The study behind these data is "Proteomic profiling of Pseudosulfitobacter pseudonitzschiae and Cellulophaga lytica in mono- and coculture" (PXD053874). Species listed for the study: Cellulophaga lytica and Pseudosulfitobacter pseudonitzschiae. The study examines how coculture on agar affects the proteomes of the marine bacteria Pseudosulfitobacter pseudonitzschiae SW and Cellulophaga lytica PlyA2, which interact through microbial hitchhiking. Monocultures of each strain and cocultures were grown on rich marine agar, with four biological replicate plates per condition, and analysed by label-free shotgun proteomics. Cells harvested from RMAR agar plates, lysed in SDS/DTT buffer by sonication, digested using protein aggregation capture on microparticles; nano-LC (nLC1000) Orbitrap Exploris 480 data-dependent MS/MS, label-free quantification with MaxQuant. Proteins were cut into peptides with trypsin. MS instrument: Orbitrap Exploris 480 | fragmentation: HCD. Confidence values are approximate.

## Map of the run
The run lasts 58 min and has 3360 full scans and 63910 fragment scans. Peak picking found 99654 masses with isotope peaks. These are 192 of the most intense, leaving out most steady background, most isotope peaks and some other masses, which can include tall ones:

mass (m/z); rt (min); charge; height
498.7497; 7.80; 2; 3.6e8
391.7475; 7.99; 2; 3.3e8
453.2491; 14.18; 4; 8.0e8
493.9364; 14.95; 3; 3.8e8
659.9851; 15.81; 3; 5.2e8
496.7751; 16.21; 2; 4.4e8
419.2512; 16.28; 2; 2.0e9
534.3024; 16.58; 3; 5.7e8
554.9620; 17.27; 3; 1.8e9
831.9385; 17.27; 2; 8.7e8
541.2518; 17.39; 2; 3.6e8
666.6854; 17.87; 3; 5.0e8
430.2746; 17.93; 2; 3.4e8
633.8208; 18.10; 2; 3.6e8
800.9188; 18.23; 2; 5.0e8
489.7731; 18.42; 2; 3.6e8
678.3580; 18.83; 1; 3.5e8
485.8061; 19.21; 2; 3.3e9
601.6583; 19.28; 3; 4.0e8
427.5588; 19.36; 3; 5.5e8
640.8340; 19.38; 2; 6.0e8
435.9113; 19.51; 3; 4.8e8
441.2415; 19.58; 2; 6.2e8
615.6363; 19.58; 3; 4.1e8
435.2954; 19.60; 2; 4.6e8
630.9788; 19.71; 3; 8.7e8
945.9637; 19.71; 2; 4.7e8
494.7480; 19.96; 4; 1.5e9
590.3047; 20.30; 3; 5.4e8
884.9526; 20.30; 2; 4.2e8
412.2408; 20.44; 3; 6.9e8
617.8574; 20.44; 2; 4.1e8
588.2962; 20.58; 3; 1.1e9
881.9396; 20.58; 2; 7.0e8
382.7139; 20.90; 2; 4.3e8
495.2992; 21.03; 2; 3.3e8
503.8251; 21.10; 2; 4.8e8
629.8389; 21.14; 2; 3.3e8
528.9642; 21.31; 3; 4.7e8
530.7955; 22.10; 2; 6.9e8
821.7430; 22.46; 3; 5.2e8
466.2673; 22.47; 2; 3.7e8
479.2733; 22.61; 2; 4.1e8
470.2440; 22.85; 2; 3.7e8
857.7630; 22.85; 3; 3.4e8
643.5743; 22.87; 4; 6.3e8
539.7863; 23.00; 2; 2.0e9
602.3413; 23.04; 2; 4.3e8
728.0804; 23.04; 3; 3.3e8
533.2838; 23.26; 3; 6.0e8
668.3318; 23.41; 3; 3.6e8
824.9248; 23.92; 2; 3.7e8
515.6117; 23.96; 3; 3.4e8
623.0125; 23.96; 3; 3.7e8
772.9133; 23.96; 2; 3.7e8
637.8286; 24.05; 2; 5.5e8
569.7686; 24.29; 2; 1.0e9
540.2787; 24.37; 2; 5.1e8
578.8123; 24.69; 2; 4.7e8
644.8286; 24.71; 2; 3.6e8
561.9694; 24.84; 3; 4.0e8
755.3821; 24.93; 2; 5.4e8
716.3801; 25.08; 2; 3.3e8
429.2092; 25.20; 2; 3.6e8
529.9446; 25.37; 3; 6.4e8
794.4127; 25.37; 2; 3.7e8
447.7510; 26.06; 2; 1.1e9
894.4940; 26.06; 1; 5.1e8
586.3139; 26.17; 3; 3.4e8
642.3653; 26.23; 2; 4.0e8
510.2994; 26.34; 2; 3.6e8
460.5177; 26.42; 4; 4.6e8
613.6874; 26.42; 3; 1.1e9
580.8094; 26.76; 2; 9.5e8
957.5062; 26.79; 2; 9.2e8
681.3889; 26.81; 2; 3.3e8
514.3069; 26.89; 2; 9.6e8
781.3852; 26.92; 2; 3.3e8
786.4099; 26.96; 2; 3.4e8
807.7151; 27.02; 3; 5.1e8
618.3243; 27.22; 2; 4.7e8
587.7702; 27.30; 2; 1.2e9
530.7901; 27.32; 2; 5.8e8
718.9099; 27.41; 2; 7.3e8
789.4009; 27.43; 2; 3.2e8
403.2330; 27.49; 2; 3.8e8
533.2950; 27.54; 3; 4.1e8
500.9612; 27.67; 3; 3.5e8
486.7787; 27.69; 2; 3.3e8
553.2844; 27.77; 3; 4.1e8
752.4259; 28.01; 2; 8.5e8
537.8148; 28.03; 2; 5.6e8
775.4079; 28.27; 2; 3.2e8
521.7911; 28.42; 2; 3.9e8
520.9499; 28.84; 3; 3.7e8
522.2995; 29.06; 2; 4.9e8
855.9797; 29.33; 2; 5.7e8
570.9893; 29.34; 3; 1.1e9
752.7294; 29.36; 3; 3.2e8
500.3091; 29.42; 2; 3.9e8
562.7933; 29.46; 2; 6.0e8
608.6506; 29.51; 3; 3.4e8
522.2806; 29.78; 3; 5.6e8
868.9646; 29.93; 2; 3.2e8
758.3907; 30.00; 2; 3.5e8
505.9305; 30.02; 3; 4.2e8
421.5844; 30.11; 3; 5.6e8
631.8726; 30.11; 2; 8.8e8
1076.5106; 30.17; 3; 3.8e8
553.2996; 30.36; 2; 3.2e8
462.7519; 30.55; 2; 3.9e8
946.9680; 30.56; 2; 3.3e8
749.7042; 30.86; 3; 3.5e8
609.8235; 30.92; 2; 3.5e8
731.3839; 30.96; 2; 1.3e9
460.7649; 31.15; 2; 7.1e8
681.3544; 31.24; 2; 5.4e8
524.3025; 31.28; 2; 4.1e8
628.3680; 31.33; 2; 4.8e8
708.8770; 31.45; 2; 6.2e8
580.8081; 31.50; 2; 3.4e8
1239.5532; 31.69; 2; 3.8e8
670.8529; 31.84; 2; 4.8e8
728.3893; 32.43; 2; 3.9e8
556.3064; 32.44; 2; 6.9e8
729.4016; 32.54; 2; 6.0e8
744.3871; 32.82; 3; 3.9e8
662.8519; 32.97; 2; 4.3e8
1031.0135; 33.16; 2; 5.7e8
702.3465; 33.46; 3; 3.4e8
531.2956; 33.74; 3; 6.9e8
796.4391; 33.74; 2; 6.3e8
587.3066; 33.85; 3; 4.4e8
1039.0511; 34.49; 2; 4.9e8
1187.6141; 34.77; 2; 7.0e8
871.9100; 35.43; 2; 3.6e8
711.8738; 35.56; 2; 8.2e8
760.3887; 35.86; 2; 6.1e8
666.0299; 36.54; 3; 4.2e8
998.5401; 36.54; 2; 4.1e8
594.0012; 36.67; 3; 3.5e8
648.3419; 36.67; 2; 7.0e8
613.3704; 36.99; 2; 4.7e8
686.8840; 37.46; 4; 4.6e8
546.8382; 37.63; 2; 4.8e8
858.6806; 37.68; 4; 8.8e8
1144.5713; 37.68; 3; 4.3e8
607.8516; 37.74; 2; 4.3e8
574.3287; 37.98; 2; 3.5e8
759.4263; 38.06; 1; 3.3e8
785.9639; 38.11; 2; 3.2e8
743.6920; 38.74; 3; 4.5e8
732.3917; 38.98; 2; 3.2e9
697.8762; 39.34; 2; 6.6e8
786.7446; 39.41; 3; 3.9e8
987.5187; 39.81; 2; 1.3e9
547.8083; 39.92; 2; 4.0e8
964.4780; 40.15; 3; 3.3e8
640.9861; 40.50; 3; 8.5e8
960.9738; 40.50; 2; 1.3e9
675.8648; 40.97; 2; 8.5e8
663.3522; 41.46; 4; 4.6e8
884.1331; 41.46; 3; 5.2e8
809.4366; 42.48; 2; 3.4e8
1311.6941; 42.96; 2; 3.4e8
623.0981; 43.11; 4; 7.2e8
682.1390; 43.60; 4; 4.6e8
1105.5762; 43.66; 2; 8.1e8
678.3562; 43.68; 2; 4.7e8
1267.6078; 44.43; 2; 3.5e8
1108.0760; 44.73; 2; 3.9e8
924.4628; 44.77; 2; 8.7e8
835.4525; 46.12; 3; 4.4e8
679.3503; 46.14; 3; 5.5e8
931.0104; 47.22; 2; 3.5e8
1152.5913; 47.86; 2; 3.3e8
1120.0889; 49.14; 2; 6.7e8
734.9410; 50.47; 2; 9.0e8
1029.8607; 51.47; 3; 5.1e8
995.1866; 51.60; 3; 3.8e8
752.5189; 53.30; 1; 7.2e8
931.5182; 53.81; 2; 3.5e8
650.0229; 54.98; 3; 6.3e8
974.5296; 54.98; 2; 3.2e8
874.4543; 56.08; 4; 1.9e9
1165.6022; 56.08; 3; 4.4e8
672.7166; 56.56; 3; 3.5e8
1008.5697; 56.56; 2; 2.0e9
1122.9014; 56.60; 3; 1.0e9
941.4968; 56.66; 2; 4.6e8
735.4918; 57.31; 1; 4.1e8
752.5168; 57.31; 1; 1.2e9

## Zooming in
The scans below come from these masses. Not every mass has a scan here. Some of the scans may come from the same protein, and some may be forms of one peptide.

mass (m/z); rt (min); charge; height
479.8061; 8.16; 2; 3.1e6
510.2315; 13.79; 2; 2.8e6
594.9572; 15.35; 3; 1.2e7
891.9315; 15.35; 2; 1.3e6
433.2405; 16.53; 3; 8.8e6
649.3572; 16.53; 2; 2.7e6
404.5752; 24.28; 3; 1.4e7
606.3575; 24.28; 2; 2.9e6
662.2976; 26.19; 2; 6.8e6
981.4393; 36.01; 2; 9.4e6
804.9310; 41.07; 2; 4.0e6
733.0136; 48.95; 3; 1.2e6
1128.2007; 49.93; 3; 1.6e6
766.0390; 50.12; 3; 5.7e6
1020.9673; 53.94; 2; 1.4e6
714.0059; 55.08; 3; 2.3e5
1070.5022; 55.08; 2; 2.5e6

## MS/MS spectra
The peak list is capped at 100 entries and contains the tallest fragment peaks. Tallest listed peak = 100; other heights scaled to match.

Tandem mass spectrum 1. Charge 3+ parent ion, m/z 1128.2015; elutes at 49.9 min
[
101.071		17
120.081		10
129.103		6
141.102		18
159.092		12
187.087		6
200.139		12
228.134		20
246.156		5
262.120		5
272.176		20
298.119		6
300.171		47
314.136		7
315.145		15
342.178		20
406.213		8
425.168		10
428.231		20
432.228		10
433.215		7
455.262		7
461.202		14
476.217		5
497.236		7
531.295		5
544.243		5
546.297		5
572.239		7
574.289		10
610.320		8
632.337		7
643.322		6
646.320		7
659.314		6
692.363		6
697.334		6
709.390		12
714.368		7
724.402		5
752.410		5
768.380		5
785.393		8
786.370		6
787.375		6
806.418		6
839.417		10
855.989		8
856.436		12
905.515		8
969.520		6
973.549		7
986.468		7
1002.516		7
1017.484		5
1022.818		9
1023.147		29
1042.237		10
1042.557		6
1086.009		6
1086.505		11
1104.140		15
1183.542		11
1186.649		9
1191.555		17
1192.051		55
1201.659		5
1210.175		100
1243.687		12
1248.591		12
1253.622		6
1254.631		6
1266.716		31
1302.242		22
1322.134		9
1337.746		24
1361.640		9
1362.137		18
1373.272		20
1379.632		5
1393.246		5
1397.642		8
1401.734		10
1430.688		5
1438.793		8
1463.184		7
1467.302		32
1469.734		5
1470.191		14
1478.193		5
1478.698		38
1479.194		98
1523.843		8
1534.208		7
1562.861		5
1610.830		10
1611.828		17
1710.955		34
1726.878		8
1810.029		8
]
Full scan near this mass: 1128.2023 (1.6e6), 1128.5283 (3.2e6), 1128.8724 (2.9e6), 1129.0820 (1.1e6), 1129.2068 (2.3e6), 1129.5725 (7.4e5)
Peak labels:
b2	300.171
b3	428.231
a2	272.176
y20^2	1191.555
Q immonium	101.071
y2-18	200.139
W immonium	159.092
F immonium	120.081
y5	632.337
y8	1002.516
y1-18	129.103
y25^2	1478.193
Interpretation: IWQPTDFLPDSQSDNFFNEVEQIREEAK
ID confidence: possible, 60%
Protein: Acyl-(Acyl-carrier-protein) desaturase (Celly_1131, F0RFL1), if the peptide is right

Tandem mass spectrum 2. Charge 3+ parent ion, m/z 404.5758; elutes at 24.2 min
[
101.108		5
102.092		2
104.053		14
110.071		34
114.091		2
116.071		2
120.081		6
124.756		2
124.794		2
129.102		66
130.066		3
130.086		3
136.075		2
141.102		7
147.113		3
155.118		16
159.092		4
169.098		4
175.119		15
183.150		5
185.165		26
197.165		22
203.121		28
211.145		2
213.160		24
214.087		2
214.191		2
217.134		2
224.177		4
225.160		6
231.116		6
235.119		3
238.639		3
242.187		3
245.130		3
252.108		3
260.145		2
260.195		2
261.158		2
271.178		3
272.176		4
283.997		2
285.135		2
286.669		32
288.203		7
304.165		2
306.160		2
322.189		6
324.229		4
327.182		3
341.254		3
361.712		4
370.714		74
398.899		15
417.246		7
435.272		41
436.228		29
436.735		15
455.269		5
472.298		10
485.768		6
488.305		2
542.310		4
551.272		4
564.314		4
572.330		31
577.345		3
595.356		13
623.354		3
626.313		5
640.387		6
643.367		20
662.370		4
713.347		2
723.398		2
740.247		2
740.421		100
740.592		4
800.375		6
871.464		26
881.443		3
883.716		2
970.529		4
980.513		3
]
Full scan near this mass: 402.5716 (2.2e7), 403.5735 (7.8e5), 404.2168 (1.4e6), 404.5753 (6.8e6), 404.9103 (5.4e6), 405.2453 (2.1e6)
Peak labels:
y6	740.421
y6^2	370.714
y3	435.272
H immonium	110.071
y4^2	286.669
y4	572.330
int(VM-28)	203.121
y7	871.464
int(IV-28)	185.165
int(IV)	213.160
y5	643.367
prec-17^3	398.899
y1	175.119
M immonium	104.053
b4	472.298
int(PA-28)	141.102
y2	288.203
b2-17	225.160
int(VM)	231.116
F immonium	120.081
b6	640.387
y8^2	485.768
y5^2	322.189
b4-17	455.269
a1	101.108
int(PA)	169.098
y9^2	542.310
b3-17	324.229
y8	970.529
b2-18	224.177
b6-17	623.354
b3	341.254
b2	242.187
y2-17	271.178
y6-17	723.398
a2	214.191
int(HF)	285.135
int(FL)	261.158
Interpretation: KIVMPAHFLR
ID confidence: confident, 99%
Protein: Acyl-(Acyl-carrier-protein) desaturase (Celly_1131, F0RFL1)

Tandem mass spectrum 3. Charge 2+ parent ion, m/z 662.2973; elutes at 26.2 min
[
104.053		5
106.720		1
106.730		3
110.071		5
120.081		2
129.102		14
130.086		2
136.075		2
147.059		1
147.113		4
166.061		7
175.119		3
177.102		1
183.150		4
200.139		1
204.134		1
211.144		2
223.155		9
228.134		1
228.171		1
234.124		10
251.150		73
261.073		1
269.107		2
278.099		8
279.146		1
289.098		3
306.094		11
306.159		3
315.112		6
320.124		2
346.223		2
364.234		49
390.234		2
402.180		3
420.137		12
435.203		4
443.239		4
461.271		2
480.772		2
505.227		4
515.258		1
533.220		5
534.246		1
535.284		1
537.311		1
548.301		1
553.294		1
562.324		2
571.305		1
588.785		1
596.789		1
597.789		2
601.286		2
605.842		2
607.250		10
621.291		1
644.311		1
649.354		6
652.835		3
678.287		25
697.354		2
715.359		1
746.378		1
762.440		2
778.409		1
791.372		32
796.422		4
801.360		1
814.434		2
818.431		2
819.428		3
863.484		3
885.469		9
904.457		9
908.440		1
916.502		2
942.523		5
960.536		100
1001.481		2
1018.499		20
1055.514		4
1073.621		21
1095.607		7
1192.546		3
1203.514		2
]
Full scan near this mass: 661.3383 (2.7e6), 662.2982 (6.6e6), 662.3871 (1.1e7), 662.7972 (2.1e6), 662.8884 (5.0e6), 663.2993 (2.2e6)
Peak labels:
y7	791.372
y6	678.287
y9	1018.499
b3	420.137
b2	306.094
y5	607.250
y8	904.457
a2	278.099
M immonium	104.053
b4	533.220
y3	435.203
a4	505.227
int(C[+71.0371]NI)	402.180
y1	175.119
y2	306.159
y10	1192.546
y9-17	1001.481
Interpretation: MC[+71.0371]NIIAGDEMR
ID confidence: probable, 90%
Protein: Acyl-(Acyl-carrier-protein) desaturase (Celly_1131, F0RFL1)
Likely also present: LHIPTISTAGSVK, 2+, precursor 662.39. Ions: y1 147.113, b2 251.150, b3 364.234, y4 390.234, y5 461.271, y6 562.324, y7 649.354, y8 762.440, y9 863.484, y10 960.536, y11 1073.621

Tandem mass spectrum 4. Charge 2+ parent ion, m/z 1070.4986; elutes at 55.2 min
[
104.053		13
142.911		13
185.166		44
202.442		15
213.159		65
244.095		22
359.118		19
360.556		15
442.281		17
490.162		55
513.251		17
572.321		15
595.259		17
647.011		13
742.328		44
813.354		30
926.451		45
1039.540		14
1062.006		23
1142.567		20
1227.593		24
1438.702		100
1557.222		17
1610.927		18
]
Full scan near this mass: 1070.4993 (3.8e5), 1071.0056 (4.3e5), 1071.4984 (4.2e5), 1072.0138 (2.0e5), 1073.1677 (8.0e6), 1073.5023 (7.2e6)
Peak labels:
y13	1438.702
b2	213.159
int(MDQD)	490.162
y8	926.451
y6	742.328
a2	185.166
y7	813.354
y11	1227.593
prec-17^2	1062.006
int(DQ)	244.095
int(DQD)	359.118
int(PNGMI)	513.251
y5	595.259
y9	1039.540
M immonium	104.053
Interpretation: VIMDQDPNGMILAFADMMK
ID confidence: probable, 90%
Protein: Acyl-(Acyl-carrier-protein) desaturase (Celly_1131, F0RFL1)

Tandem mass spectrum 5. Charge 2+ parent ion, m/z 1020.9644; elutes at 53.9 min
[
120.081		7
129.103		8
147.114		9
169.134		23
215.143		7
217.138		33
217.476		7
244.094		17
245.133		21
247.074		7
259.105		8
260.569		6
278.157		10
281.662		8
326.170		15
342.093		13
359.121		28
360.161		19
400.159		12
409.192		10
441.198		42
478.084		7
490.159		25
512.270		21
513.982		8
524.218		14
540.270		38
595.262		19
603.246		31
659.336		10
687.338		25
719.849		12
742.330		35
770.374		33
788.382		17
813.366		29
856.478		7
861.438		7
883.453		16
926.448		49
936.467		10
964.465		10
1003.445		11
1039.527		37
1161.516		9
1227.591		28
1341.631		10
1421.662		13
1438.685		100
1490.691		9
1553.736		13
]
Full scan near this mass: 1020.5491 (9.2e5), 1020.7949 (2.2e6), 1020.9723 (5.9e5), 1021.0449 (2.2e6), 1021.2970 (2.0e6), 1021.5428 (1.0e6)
Against scan 4, the neutral mass is about 99.07 Da lighter. The peaks in common include that scan's y5, y6, y7, y8, y9, y11 and y13.
Peak labels:
y13	1438.685
y8	926.448
y9	1039.527
y6	742.330
a2	217.138
b5	603.246
y7	813.366
y11	1227.591
int(DQD)	359.121
int(MDQD)	490.159
b2	245.133
y5	595.262
b3	360.161
int(DQ)	244.094
y4	524.218
y14	1553.736
y13-17	1421.662
y13^2	719.849
y12	1341.631
y2	278.157
y3	409.192
y1	147.114
y1-18	129.103
int(MD)	247.074
F immonium	120.081
Interpretation: IMDQDPNGMILAFADMMK
ID confidence: probable, 90%
Protein: Acyl-(Acyl-carrier-protein) desaturase (Celly_1131, F0RFL1)

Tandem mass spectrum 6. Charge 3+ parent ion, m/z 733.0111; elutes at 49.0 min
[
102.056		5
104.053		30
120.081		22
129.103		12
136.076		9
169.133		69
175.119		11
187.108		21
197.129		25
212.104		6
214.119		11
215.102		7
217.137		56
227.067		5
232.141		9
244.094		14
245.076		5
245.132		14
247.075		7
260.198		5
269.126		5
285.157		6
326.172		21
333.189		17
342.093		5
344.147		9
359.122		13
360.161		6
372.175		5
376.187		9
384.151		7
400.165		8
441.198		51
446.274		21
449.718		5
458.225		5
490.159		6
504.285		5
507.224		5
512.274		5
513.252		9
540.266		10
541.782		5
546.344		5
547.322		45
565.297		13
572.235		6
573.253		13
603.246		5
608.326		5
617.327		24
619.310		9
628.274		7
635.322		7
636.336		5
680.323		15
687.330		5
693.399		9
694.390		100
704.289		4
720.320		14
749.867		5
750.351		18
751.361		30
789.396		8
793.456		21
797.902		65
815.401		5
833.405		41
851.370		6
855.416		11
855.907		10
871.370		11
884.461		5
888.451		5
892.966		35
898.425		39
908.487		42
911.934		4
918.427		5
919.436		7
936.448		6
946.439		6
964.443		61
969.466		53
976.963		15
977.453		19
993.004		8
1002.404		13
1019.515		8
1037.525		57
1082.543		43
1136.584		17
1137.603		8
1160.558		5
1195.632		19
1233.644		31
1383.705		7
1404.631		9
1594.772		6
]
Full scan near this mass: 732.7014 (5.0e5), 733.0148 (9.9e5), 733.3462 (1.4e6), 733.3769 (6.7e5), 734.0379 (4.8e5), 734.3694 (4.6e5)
Relative to scan 5, this peptide measures about 156.10 Da heavier. The peaks in common include that scan's b2, b3 and b5. Shifted by that mass: scan 5's y3 to 565.297 (y4 here), y4 to 680.323 (y5 here), y5 to 751.361 (y6 here), y6 to 898.425 (y7 here), y7 to 969.466 (y8 here).
Peak labels:
y14^2	797.902
a2	217.137
y8	969.466
y7-17^2	441.198
y9	1082.543
y7	898.425
M immonium	104.053
y6	751.361
F immonium	120.081
y10	1195.632
y5	680.323
y17^2	976.963
b2	245.132
y4	565.297
int(DQD)	359.122
b9	1002.404
b8	871.370
y1	175.119
y15^2	855.416
y6^2	376.187
int(PNGMI)	513.252
y14-17^2	789.396
int(PNGM)	400.165
y12	1383.705
y16^2	919.436
int(DPNG)	384.151
b3	360.161
int(MDQD)	490.159
y14	1594.772
y7^2	449.718
b5	603.246
int(PNG)	269.126
y9^2	541.782
Interpretation: IMDQDPNGMILAFADMMKR
ID confidence: probable, 90%
Protein: Acyl-(Acyl-carrier-protein) desaturase (Celly_1131, F0RFL1)

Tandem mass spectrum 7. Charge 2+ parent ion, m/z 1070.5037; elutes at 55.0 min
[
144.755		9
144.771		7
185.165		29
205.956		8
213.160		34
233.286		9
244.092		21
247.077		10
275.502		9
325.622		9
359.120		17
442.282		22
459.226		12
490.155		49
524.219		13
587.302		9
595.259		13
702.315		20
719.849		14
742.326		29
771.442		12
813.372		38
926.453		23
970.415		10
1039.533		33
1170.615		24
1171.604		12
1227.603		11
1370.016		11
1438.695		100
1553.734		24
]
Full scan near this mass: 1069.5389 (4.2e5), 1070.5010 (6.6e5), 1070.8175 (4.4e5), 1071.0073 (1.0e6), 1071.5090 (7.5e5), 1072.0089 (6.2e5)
Same precursor as scan 4 and at about the same time. The peaks in common include scan 4's b2, y5, y6, y7, y8, y9, y11 and y13.
Peak labels:
y13	1438.695
y7	813.372
b2	213.160
y9	1039.533
y6	742.326
a2	185.165
y14	1553.734
y8	926.453
int(DQ)	244.092
b6	702.315
int(DQD)	359.120
y13^2	719.849
y5	595.259
y4	524.219
b4	459.226
y11	1227.603
b9	970.415
int(MD)	247.077
Interpretation: VIMDQDPNGMILAFADMMK
ID confidence: confident, 99%
Protein: Acyl-(Acyl-carrier-protein) desaturase (Celly_1131, F0RFL1)

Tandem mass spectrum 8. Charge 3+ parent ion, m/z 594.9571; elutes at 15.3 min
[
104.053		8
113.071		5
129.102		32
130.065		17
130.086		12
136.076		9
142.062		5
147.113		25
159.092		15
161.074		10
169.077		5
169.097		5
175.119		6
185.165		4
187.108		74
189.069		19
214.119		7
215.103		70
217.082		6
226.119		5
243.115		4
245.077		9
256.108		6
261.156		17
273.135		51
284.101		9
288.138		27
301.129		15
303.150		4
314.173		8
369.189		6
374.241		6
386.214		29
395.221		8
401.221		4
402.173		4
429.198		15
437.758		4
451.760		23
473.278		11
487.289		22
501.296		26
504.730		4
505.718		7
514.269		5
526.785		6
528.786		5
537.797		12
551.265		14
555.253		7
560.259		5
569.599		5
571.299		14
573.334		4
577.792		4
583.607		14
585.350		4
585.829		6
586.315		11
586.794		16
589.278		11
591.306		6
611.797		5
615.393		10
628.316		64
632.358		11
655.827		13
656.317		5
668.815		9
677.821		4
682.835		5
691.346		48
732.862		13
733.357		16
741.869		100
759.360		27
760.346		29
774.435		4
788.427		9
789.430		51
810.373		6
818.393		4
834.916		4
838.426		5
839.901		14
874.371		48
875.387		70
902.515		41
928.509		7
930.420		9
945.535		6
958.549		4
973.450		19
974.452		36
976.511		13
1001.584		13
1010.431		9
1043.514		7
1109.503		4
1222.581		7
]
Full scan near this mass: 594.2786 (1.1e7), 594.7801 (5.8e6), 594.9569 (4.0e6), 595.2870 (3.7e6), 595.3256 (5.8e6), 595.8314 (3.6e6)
Peak labels:
y13^2	741.869
a2	273.135
y12^2	691.346
y1-18	129.102
y1	147.113
y2	261.156
y13-17^2	733.357
W immonium	159.092
b2	301.129
y13-18^2	732.862
y11^2	655.827
y1-17	130.086
prec-17^3	589.278
b2-17	284.101
y6-18^2	314.173
y3	374.241
b14-17^2	810.373
y9^2	526.785
y10^2	591.306
y12-17^2	682.835
y14^2	834.916
b3	402.173
Interpretation: NWTAEENRHGDVLNK
ID confidence: confident, 99%
Protein: Acyl-(Acyl-carrier-protein) desaturase (Celly_1131, F0RFL1)
Likely also present: DVVDMGGQPNR, 2+, precursor 594.28. Ions: y1 175.119, b2 215.103, y3 386.214, b4 429.198, y5 571.299, y6 628.316, y7 759.360, y9 973.450

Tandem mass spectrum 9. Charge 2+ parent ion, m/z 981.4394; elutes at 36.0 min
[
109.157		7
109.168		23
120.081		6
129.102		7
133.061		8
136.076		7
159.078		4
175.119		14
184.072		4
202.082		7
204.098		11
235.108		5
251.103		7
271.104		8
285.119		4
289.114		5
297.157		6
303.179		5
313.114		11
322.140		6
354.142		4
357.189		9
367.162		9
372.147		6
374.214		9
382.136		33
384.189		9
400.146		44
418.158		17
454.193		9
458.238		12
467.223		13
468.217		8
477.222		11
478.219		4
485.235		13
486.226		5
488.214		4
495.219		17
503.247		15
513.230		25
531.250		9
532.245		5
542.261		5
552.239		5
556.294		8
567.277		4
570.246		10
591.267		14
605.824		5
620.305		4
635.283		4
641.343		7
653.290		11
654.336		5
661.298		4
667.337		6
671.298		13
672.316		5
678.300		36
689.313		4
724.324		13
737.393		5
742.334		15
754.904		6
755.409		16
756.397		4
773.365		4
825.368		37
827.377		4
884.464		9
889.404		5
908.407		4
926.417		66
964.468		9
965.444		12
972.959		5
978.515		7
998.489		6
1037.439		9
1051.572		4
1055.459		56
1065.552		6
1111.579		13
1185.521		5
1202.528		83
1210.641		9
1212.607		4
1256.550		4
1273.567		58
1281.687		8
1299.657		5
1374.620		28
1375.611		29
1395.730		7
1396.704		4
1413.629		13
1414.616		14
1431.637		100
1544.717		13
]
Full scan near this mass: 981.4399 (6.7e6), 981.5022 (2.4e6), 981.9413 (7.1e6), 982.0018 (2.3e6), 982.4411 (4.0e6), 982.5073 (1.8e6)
Peak labels:
y13	1431.637
y10	1202.528
y8	926.417
y11	1273.567
y9	1055.459
b5-18	400.146
y7	825.368
y6	678.300
y12	1374.620
b6-18	513.230
b5	418.158
b9-18	742.334
y13-17	1414.616
y1	175.119
y5	591.267
y13-18	1413.629
y14	1544.717
b8-18	671.298
b4-18	313.114
y4	477.222
b7-18	570.246
y3	374.214
y3-17	357.189
y9-18	1037.439
int(SN)	202.082
F immonium	120.081
int(SGGS)	289.114
int(FS)	235.108
y2	303.179
b10-18	889.404
y8-18	908.407
int(SN-18)	184.072
y11-17	1256.550
b8	689.313
int(GT)	159.078
Interpretation: ESGGSIGTAFETFSNCAQR
ID confidence: probable, 90%
Protein: Acyl-(Acyl-carrier-protein) desaturase (Celly_1131, F0RFL1)

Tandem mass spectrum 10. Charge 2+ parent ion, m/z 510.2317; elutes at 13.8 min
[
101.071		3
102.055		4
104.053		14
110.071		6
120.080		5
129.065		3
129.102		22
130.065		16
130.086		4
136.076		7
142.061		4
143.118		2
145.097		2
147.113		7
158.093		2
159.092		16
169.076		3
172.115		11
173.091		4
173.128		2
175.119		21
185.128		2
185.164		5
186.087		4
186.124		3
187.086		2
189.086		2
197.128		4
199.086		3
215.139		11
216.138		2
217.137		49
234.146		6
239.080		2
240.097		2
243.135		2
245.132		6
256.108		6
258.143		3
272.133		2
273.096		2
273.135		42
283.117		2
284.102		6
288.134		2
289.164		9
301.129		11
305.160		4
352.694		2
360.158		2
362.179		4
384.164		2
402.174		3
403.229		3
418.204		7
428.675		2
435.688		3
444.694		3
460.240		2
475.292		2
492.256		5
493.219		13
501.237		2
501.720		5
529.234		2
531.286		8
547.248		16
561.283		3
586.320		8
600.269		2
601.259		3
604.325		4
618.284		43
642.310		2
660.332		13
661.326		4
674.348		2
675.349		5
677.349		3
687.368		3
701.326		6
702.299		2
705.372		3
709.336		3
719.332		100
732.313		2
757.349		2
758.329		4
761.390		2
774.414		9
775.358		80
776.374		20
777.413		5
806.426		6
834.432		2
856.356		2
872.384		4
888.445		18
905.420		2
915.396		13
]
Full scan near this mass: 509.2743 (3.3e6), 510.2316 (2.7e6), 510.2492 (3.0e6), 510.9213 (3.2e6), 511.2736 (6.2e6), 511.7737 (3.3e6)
Peak labels:
y6	719.332
y5	618.284
a2	273.135
y1	175.119
W immonium	159.092
y4	547.248
b2	301.129
y2	289.164
y3	418.204
y6-18	701.326
b2-17	284.102
prec-17^2	501.720
E immonium	102.055
b3	402.174
y5-17	601.259
y7-17^2	444.694
y7	905.420
b3-18	384.164
b2-18	283.117
y2-17	272.133
y4-18	529.234
y1-17	158.093
y5-18	600.269
Interpretation: NWTAEENR
ID confidence: confident, 99%
Protein: Acyl-(Acyl-carrier-protein) desaturase (Celly_1131, F0RFL1)

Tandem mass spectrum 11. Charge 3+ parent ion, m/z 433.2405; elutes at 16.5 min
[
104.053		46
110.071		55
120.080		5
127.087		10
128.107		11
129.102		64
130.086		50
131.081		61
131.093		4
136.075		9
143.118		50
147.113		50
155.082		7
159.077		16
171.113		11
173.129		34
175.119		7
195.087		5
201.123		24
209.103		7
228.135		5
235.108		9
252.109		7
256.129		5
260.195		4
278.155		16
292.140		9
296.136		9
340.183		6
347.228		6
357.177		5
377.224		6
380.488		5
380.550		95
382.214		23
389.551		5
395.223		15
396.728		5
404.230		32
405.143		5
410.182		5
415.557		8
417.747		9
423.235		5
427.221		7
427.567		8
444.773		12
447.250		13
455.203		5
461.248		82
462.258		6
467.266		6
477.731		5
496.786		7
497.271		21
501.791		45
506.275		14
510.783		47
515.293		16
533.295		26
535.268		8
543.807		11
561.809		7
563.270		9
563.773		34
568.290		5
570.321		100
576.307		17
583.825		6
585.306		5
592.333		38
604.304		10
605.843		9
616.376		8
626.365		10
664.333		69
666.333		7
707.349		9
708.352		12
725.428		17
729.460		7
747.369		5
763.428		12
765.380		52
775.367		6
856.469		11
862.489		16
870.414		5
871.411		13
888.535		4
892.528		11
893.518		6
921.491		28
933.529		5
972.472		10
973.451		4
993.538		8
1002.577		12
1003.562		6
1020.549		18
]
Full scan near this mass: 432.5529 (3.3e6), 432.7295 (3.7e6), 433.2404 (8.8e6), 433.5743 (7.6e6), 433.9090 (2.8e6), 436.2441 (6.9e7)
Peak labels:
y9^2	570.321
y9^3	380.550
b8^2	461.248
y1-18	129.102
a2	131.081
H immonium	110.071
y1	147.113
y1-17	130.086
b9^2	510.783
M immonium	104.053
y8^2	501.791
y10^3	404.230
b8	921.491
b9	1020.549
b10^2	576.307
b2	159.077
y2	278.155
y7^2	444.773
y8	1002.577
b3	296.136
y10^2	605.843
prec-17^3	427.567
int(AH)	209.103
int(HN)	252.109
y9-17^2	561.809
b6^2	340.183
y3	377.224
b4	410.182
int(NI)	228.135
b7^2	396.728
y7	888.535
Interpretation: SAHNIRLEVMK
ID confidence: confident, 99%
Protein: Acyl-(Acyl-carrier-protein) desaturase (Celly_1131, F0RFL1)
Likely also present: VTMADSIK, 2+, precursor 432.73. Ions: b2 201.123, y2 260.195, y3 347.228, y4 462.258, y5 533.295, y6 664.333, y7 765.380

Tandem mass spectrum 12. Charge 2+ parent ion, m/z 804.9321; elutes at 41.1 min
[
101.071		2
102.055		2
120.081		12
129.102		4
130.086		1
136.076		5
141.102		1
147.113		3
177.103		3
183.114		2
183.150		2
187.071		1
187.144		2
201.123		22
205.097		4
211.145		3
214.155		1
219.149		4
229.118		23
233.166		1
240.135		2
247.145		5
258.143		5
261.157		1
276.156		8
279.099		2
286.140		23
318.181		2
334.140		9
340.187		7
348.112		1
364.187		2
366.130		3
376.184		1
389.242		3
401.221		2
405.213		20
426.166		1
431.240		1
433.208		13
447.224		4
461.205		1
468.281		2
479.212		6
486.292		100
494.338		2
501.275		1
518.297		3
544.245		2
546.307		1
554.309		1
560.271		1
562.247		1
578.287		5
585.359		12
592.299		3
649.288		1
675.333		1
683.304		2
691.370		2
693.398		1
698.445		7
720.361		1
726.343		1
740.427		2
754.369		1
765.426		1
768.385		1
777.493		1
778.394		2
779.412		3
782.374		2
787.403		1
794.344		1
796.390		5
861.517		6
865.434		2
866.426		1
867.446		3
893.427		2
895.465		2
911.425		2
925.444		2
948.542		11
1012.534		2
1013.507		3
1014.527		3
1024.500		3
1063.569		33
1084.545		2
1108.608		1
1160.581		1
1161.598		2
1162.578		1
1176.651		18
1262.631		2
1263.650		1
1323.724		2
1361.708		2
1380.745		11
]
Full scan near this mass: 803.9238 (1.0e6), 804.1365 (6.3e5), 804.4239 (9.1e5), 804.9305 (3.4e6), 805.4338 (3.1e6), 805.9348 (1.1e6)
Peak labels:
y4	486.292
y9	1063.569
b3	286.140
b2	229.118
a2	201.123
a4	405.213
y10	1176.651
b4	433.208
F immonium	120.081
y5	585.359
y8	948.542
y12	1380.745
int(EGF)	334.140
y2	276.156
y6	698.445
int(PIE)	340.187
int(IDSY)	479.212
y7	861.517
Y immonium	136.076
a3	258.143
y1-18	129.102
int(GF)	205.097
int(EGFI)	447.224
int(DSY)	366.130
int(PI)	211.145
b9	1024.500
y1	147.113
int(GF-28)	177.103
y3	389.242
y4-18	468.281
int(GFI)	318.181
E immonium	102.055
int(PI-28)	183.150
y11	1323.724
int(SYL)	364.187
y1-17	130.086
int(EG)	187.071
int(FID)	376.184
Interpretation: VEGFIDSYLVPIEK
ID confidence: confident, 99%
Protein: Acyl-(Acyl-carrier-protein) desaturase (Celly_1131, F0RFL1)

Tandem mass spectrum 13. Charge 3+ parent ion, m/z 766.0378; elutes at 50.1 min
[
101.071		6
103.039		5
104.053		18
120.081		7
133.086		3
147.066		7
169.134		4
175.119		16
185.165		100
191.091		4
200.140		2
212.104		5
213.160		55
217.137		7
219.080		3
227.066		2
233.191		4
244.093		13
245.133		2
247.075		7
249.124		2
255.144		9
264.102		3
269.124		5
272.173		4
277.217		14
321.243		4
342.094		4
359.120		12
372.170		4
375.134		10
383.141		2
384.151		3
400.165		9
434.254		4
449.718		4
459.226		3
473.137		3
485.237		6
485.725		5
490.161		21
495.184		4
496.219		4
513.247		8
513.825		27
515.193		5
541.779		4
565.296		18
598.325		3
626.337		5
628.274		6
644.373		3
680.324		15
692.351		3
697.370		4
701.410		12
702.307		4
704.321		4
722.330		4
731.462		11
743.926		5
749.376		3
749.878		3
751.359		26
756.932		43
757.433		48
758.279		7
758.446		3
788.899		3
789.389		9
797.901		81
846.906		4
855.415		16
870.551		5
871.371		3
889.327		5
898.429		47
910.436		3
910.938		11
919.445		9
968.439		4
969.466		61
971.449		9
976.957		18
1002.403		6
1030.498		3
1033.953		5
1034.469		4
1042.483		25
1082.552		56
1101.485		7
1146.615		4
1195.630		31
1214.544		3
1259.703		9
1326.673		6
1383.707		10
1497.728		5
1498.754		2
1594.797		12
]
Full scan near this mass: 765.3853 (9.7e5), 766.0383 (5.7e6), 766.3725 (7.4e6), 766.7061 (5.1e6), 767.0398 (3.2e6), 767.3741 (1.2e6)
Compared with scan 6, this peptide measures about 99.08 Da heavier. Shared peaks include that scan's y9^2, y10, y12, y14, y14^2, y15^2, y16^2 and y17^2.
Peak labels:
a2	185.165
y14^2	797.901
y8	969.466
y9	1082.552
b2	213.160
y7	898.429
y10	1195.630
y6	751.359
y18^2	1042.483
int(MDQD)	490.161
M immonium	104.053
y4	565.296
y17^2	976.957
y15^2	855.415
y1	175.119
y5	680.324
int(DQ)	244.093
y14	1594.797
int(DQD)	359.120
y16-17^2	910.938
y12	1383.707
int(MDQ)	375.134
int(PNGM)	400.165
y14-17^2	789.389
y16^2	919.445
int(PNGMI)	513.247
int(MD)	247.075
int(IM-28)	217.137
F immonium	120.081
y11	1326.673
y8^2	485.237
Q immonium	101.071
int(PN)	212.104
int(PNG)	269.124
y18-17^2	1033.953
int(PNGMIL)	626.337
y13	1497.728
y17-17^2	968.439
y3	434.254
y7^2	449.718
y9^2	541.779
b6	702.307
y15-17^2	846.906
int(MD-28)	219.080
y10^2	598.325
y16-18^2	910.436
b4	459.226
y13^2 13C	749.878
y13^2	749.376
y14-18^2	788.899
int(DPNG)	384.151
y12^2	692.351
b11	1214.544
int(IM)	245.133
Interpretation: VIMDQDPNGMILAFADMMKR
ID confidence: confident, 99%
Protein: Acyl-(Acyl-carrier-protein) desaturase (Celly_1131, F0RFL1)

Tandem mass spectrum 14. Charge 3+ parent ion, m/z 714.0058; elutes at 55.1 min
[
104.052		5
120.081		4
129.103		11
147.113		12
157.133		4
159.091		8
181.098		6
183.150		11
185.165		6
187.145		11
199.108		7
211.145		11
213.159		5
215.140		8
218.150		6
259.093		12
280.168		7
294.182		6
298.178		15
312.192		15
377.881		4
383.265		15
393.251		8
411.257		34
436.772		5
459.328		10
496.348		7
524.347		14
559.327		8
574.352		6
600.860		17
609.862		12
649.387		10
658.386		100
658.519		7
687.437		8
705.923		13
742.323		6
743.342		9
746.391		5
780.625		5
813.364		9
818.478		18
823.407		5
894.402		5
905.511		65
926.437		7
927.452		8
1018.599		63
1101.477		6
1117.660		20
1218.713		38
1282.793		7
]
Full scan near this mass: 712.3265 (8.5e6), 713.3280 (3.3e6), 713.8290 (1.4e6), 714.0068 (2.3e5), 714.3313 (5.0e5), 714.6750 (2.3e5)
The same neutral mass as scan 7, at another charge and at about the same time. The peaks in common include that scan's b2, y6, y7 and y8.
Peak labels:
y1	147.113
y1-18	129.103
y7	813.364
y8	926.437
a2	185.165
y6	742.323
b10	1101.477
M immonium	104.052
b2	213.159
F immonium	120.081
Interpretation: VIMDQDPNGMILAFADMMK
ID confidence: probable, 90%
Protein: Acyl-(Acyl-carrier-protein) desaturase (Celly_1131, F0RFL1)

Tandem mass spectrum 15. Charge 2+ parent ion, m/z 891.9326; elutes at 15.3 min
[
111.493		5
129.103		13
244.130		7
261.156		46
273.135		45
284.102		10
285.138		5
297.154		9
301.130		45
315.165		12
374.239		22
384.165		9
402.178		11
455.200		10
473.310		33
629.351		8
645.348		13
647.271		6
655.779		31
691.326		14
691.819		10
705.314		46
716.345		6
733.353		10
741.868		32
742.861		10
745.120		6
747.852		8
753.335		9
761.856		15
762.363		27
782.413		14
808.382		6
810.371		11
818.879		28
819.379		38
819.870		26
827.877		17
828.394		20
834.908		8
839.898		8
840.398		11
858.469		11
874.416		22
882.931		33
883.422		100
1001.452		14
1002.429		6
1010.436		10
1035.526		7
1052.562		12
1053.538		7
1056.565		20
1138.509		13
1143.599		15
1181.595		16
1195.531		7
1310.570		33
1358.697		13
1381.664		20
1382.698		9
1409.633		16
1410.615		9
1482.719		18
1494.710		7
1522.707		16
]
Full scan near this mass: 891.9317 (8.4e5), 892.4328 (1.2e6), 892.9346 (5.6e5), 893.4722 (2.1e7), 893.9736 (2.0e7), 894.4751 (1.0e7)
The same neutral mass as scan 8, in a different charge state and at about the same time. The peaks in common include scan 8's b2, b3, y2, y3, y13^2 and y14^2.
Peak labels:
prec-17^2	883.422
b12^2	705.314
y2	261.156
b2	301.130
a2	273.135
b14^2 13C	819.379
prec-18^2	882.931
b11	1310.570
y4	473.310
y13^2	741.868
b11^2	655.779
b14^2	818.879
y3	374.239
y12	1381.664
y13	1482.719
b13	1522.707
b12	1409.633
y10	1181.595
b13^2	761.856
b8	1001.452
y7	782.413
y1-18	129.103
b9	1138.509
y6	645.348
y9	1052.562
b3	402.178
b14-17^2	810.371
b2-17	284.102
y13-17^2	733.353
b4-18	455.200
b13-17^2	753.335
b3-18	384.165
y14^2	834.908
y2-17	244.130
a13	1494.710
b10	1195.531
y9-17	1035.526
b11-17^2	647.271
Interpretation: NWTAEENRHGDVLNK
ID confidence: confident, 99%
Protein: Acyl-(Acyl-carrier-protein) desaturase (Celly_1131, F0RFL1)

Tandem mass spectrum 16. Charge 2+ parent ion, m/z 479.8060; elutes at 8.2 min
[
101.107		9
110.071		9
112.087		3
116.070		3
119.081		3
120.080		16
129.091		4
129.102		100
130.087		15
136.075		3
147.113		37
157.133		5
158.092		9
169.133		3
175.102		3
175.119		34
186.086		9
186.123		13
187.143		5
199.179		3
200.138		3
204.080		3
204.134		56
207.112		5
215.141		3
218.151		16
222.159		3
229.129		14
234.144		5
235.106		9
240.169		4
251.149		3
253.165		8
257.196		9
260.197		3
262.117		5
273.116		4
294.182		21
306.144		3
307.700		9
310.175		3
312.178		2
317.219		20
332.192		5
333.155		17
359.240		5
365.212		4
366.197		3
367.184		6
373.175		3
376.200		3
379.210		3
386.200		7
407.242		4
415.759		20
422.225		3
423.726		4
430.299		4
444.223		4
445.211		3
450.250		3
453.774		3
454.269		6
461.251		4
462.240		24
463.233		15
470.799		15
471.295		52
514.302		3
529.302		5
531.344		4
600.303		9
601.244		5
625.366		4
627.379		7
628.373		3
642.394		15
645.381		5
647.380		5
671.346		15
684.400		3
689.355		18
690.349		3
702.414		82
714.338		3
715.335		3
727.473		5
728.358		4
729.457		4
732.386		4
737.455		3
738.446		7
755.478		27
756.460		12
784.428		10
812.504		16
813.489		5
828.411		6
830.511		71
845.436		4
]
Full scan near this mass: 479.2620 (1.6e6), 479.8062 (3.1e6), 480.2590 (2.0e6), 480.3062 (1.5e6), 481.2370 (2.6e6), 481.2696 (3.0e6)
Peak labels:
y1-18	129.102
y7	702.414
y8	830.511
y2	204.134
prec-17^2	471.295
y1	147.113
b7	755.478
y8^2	415.759
y3	317.219
b8	812.504
b6	642.394
prec-18^2	470.799
y1-17	130.087
y2-18	186.123
b2	257.196
a1	101.107
y6-18	627.379
b7-17	738.446
int(GNTL)	386.200
y8-17	813.489
int(TL-28)	187.143
b5	529.302
b2-17	240.169
b6-17	625.366
y8-17^2	407.242
y5	531.344
y4	430.299
int(TL)	215.141
y7-18	684.400
y6-17	628.373
Interpretation: KKGNTLLGK
ID confidence: confident, 99%
Protein: Acyl-(Acyl-carrier-protein) desaturase (Celly_1131, F0RFL1)

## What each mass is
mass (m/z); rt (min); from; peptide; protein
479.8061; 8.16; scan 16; KKGNTLLGK; Acyl-(Acyl-carrier-protein) desaturase (F0RFL1)
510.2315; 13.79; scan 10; NWTAEENR; Acyl-(Acyl-carrier-protein) desaturase (F0RFL1)
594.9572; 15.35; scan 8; NWTAEENRHGDVLNK; Acyl-(Acyl-carrier-protein) desaturase (F0RFL1)
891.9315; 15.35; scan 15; NWTAEENRHGDVLNK; Acyl-(Acyl-carrier-protein) desaturase (F0RFL1)
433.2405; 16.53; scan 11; SAHNIRLEVMK; Acyl-(Acyl-carrier-protein) desaturase (F0RFL1)
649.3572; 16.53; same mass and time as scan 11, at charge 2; SAHNIRLEVMK; Acyl-(Acyl-carrier-protein) desaturase (F0RFL1)
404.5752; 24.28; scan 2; KIVMPAHFLR; Acyl-(Acyl-carrier-protein) desaturase (F0RFL1)
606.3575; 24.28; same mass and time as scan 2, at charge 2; KIVMPAHFLR; Acyl-(Acyl-carrier-protein) desaturase (F0RFL1)
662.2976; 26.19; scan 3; MC[+71.0371]NIIAGDEMR; Acyl-(Acyl-carrier-protein) desaturase (F0RFL1)
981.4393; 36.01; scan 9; ESGGSIGTAFETFSNCAQR; Acyl-(Acyl-carrier-protein) desaturase (F0RFL1)
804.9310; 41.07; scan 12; VEGFIDSYLVPIEK; Acyl-(Acyl-carrier-protein) desaturase (F0RFL1)
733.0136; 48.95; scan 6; IMDQDPNGMILAFADMMKR; Acyl-(Acyl-carrier-protein) desaturase (F0RFL1)
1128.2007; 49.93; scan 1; IWQPTDFLPDSQSDNFFNEVEQIREEAK (uncertain); Acyl-(Acyl-carrier-protein) desaturase (F0RFL1), if the peptide is right
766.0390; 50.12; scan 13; VIMDQDPNGMILAFADMMKR; Acyl-(Acyl-carrier-protein) desaturase (F0RFL1)
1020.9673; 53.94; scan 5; IMDQDPNGMILAFADMMK; Acyl-(Acyl-carrier-protein) desaturase (F0RFL1)
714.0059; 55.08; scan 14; VIMDQDPNGMILAFADMMK; Acyl-(Acyl-carrier-protein) desaturase (F0RFL1)
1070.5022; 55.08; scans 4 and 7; VIMDQDPNGMILAFADMMK; Acyl-(Acyl-carrier-protein) desaturase (F0RFL1)

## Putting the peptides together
- Scans 2, 3, 4, 5, 6, 7, 8, 9, 10, 11, 12, 13, 14, 15 and 16: 12 peptides of Acyl-(Acyl-carrier-protein) desaturase (Celly_1131, F0RFL1). These scans cover residues 2-12, 18-31, 108-122, 182-201 and 212-260 of its 331 residues. Scan 1 may belong here too.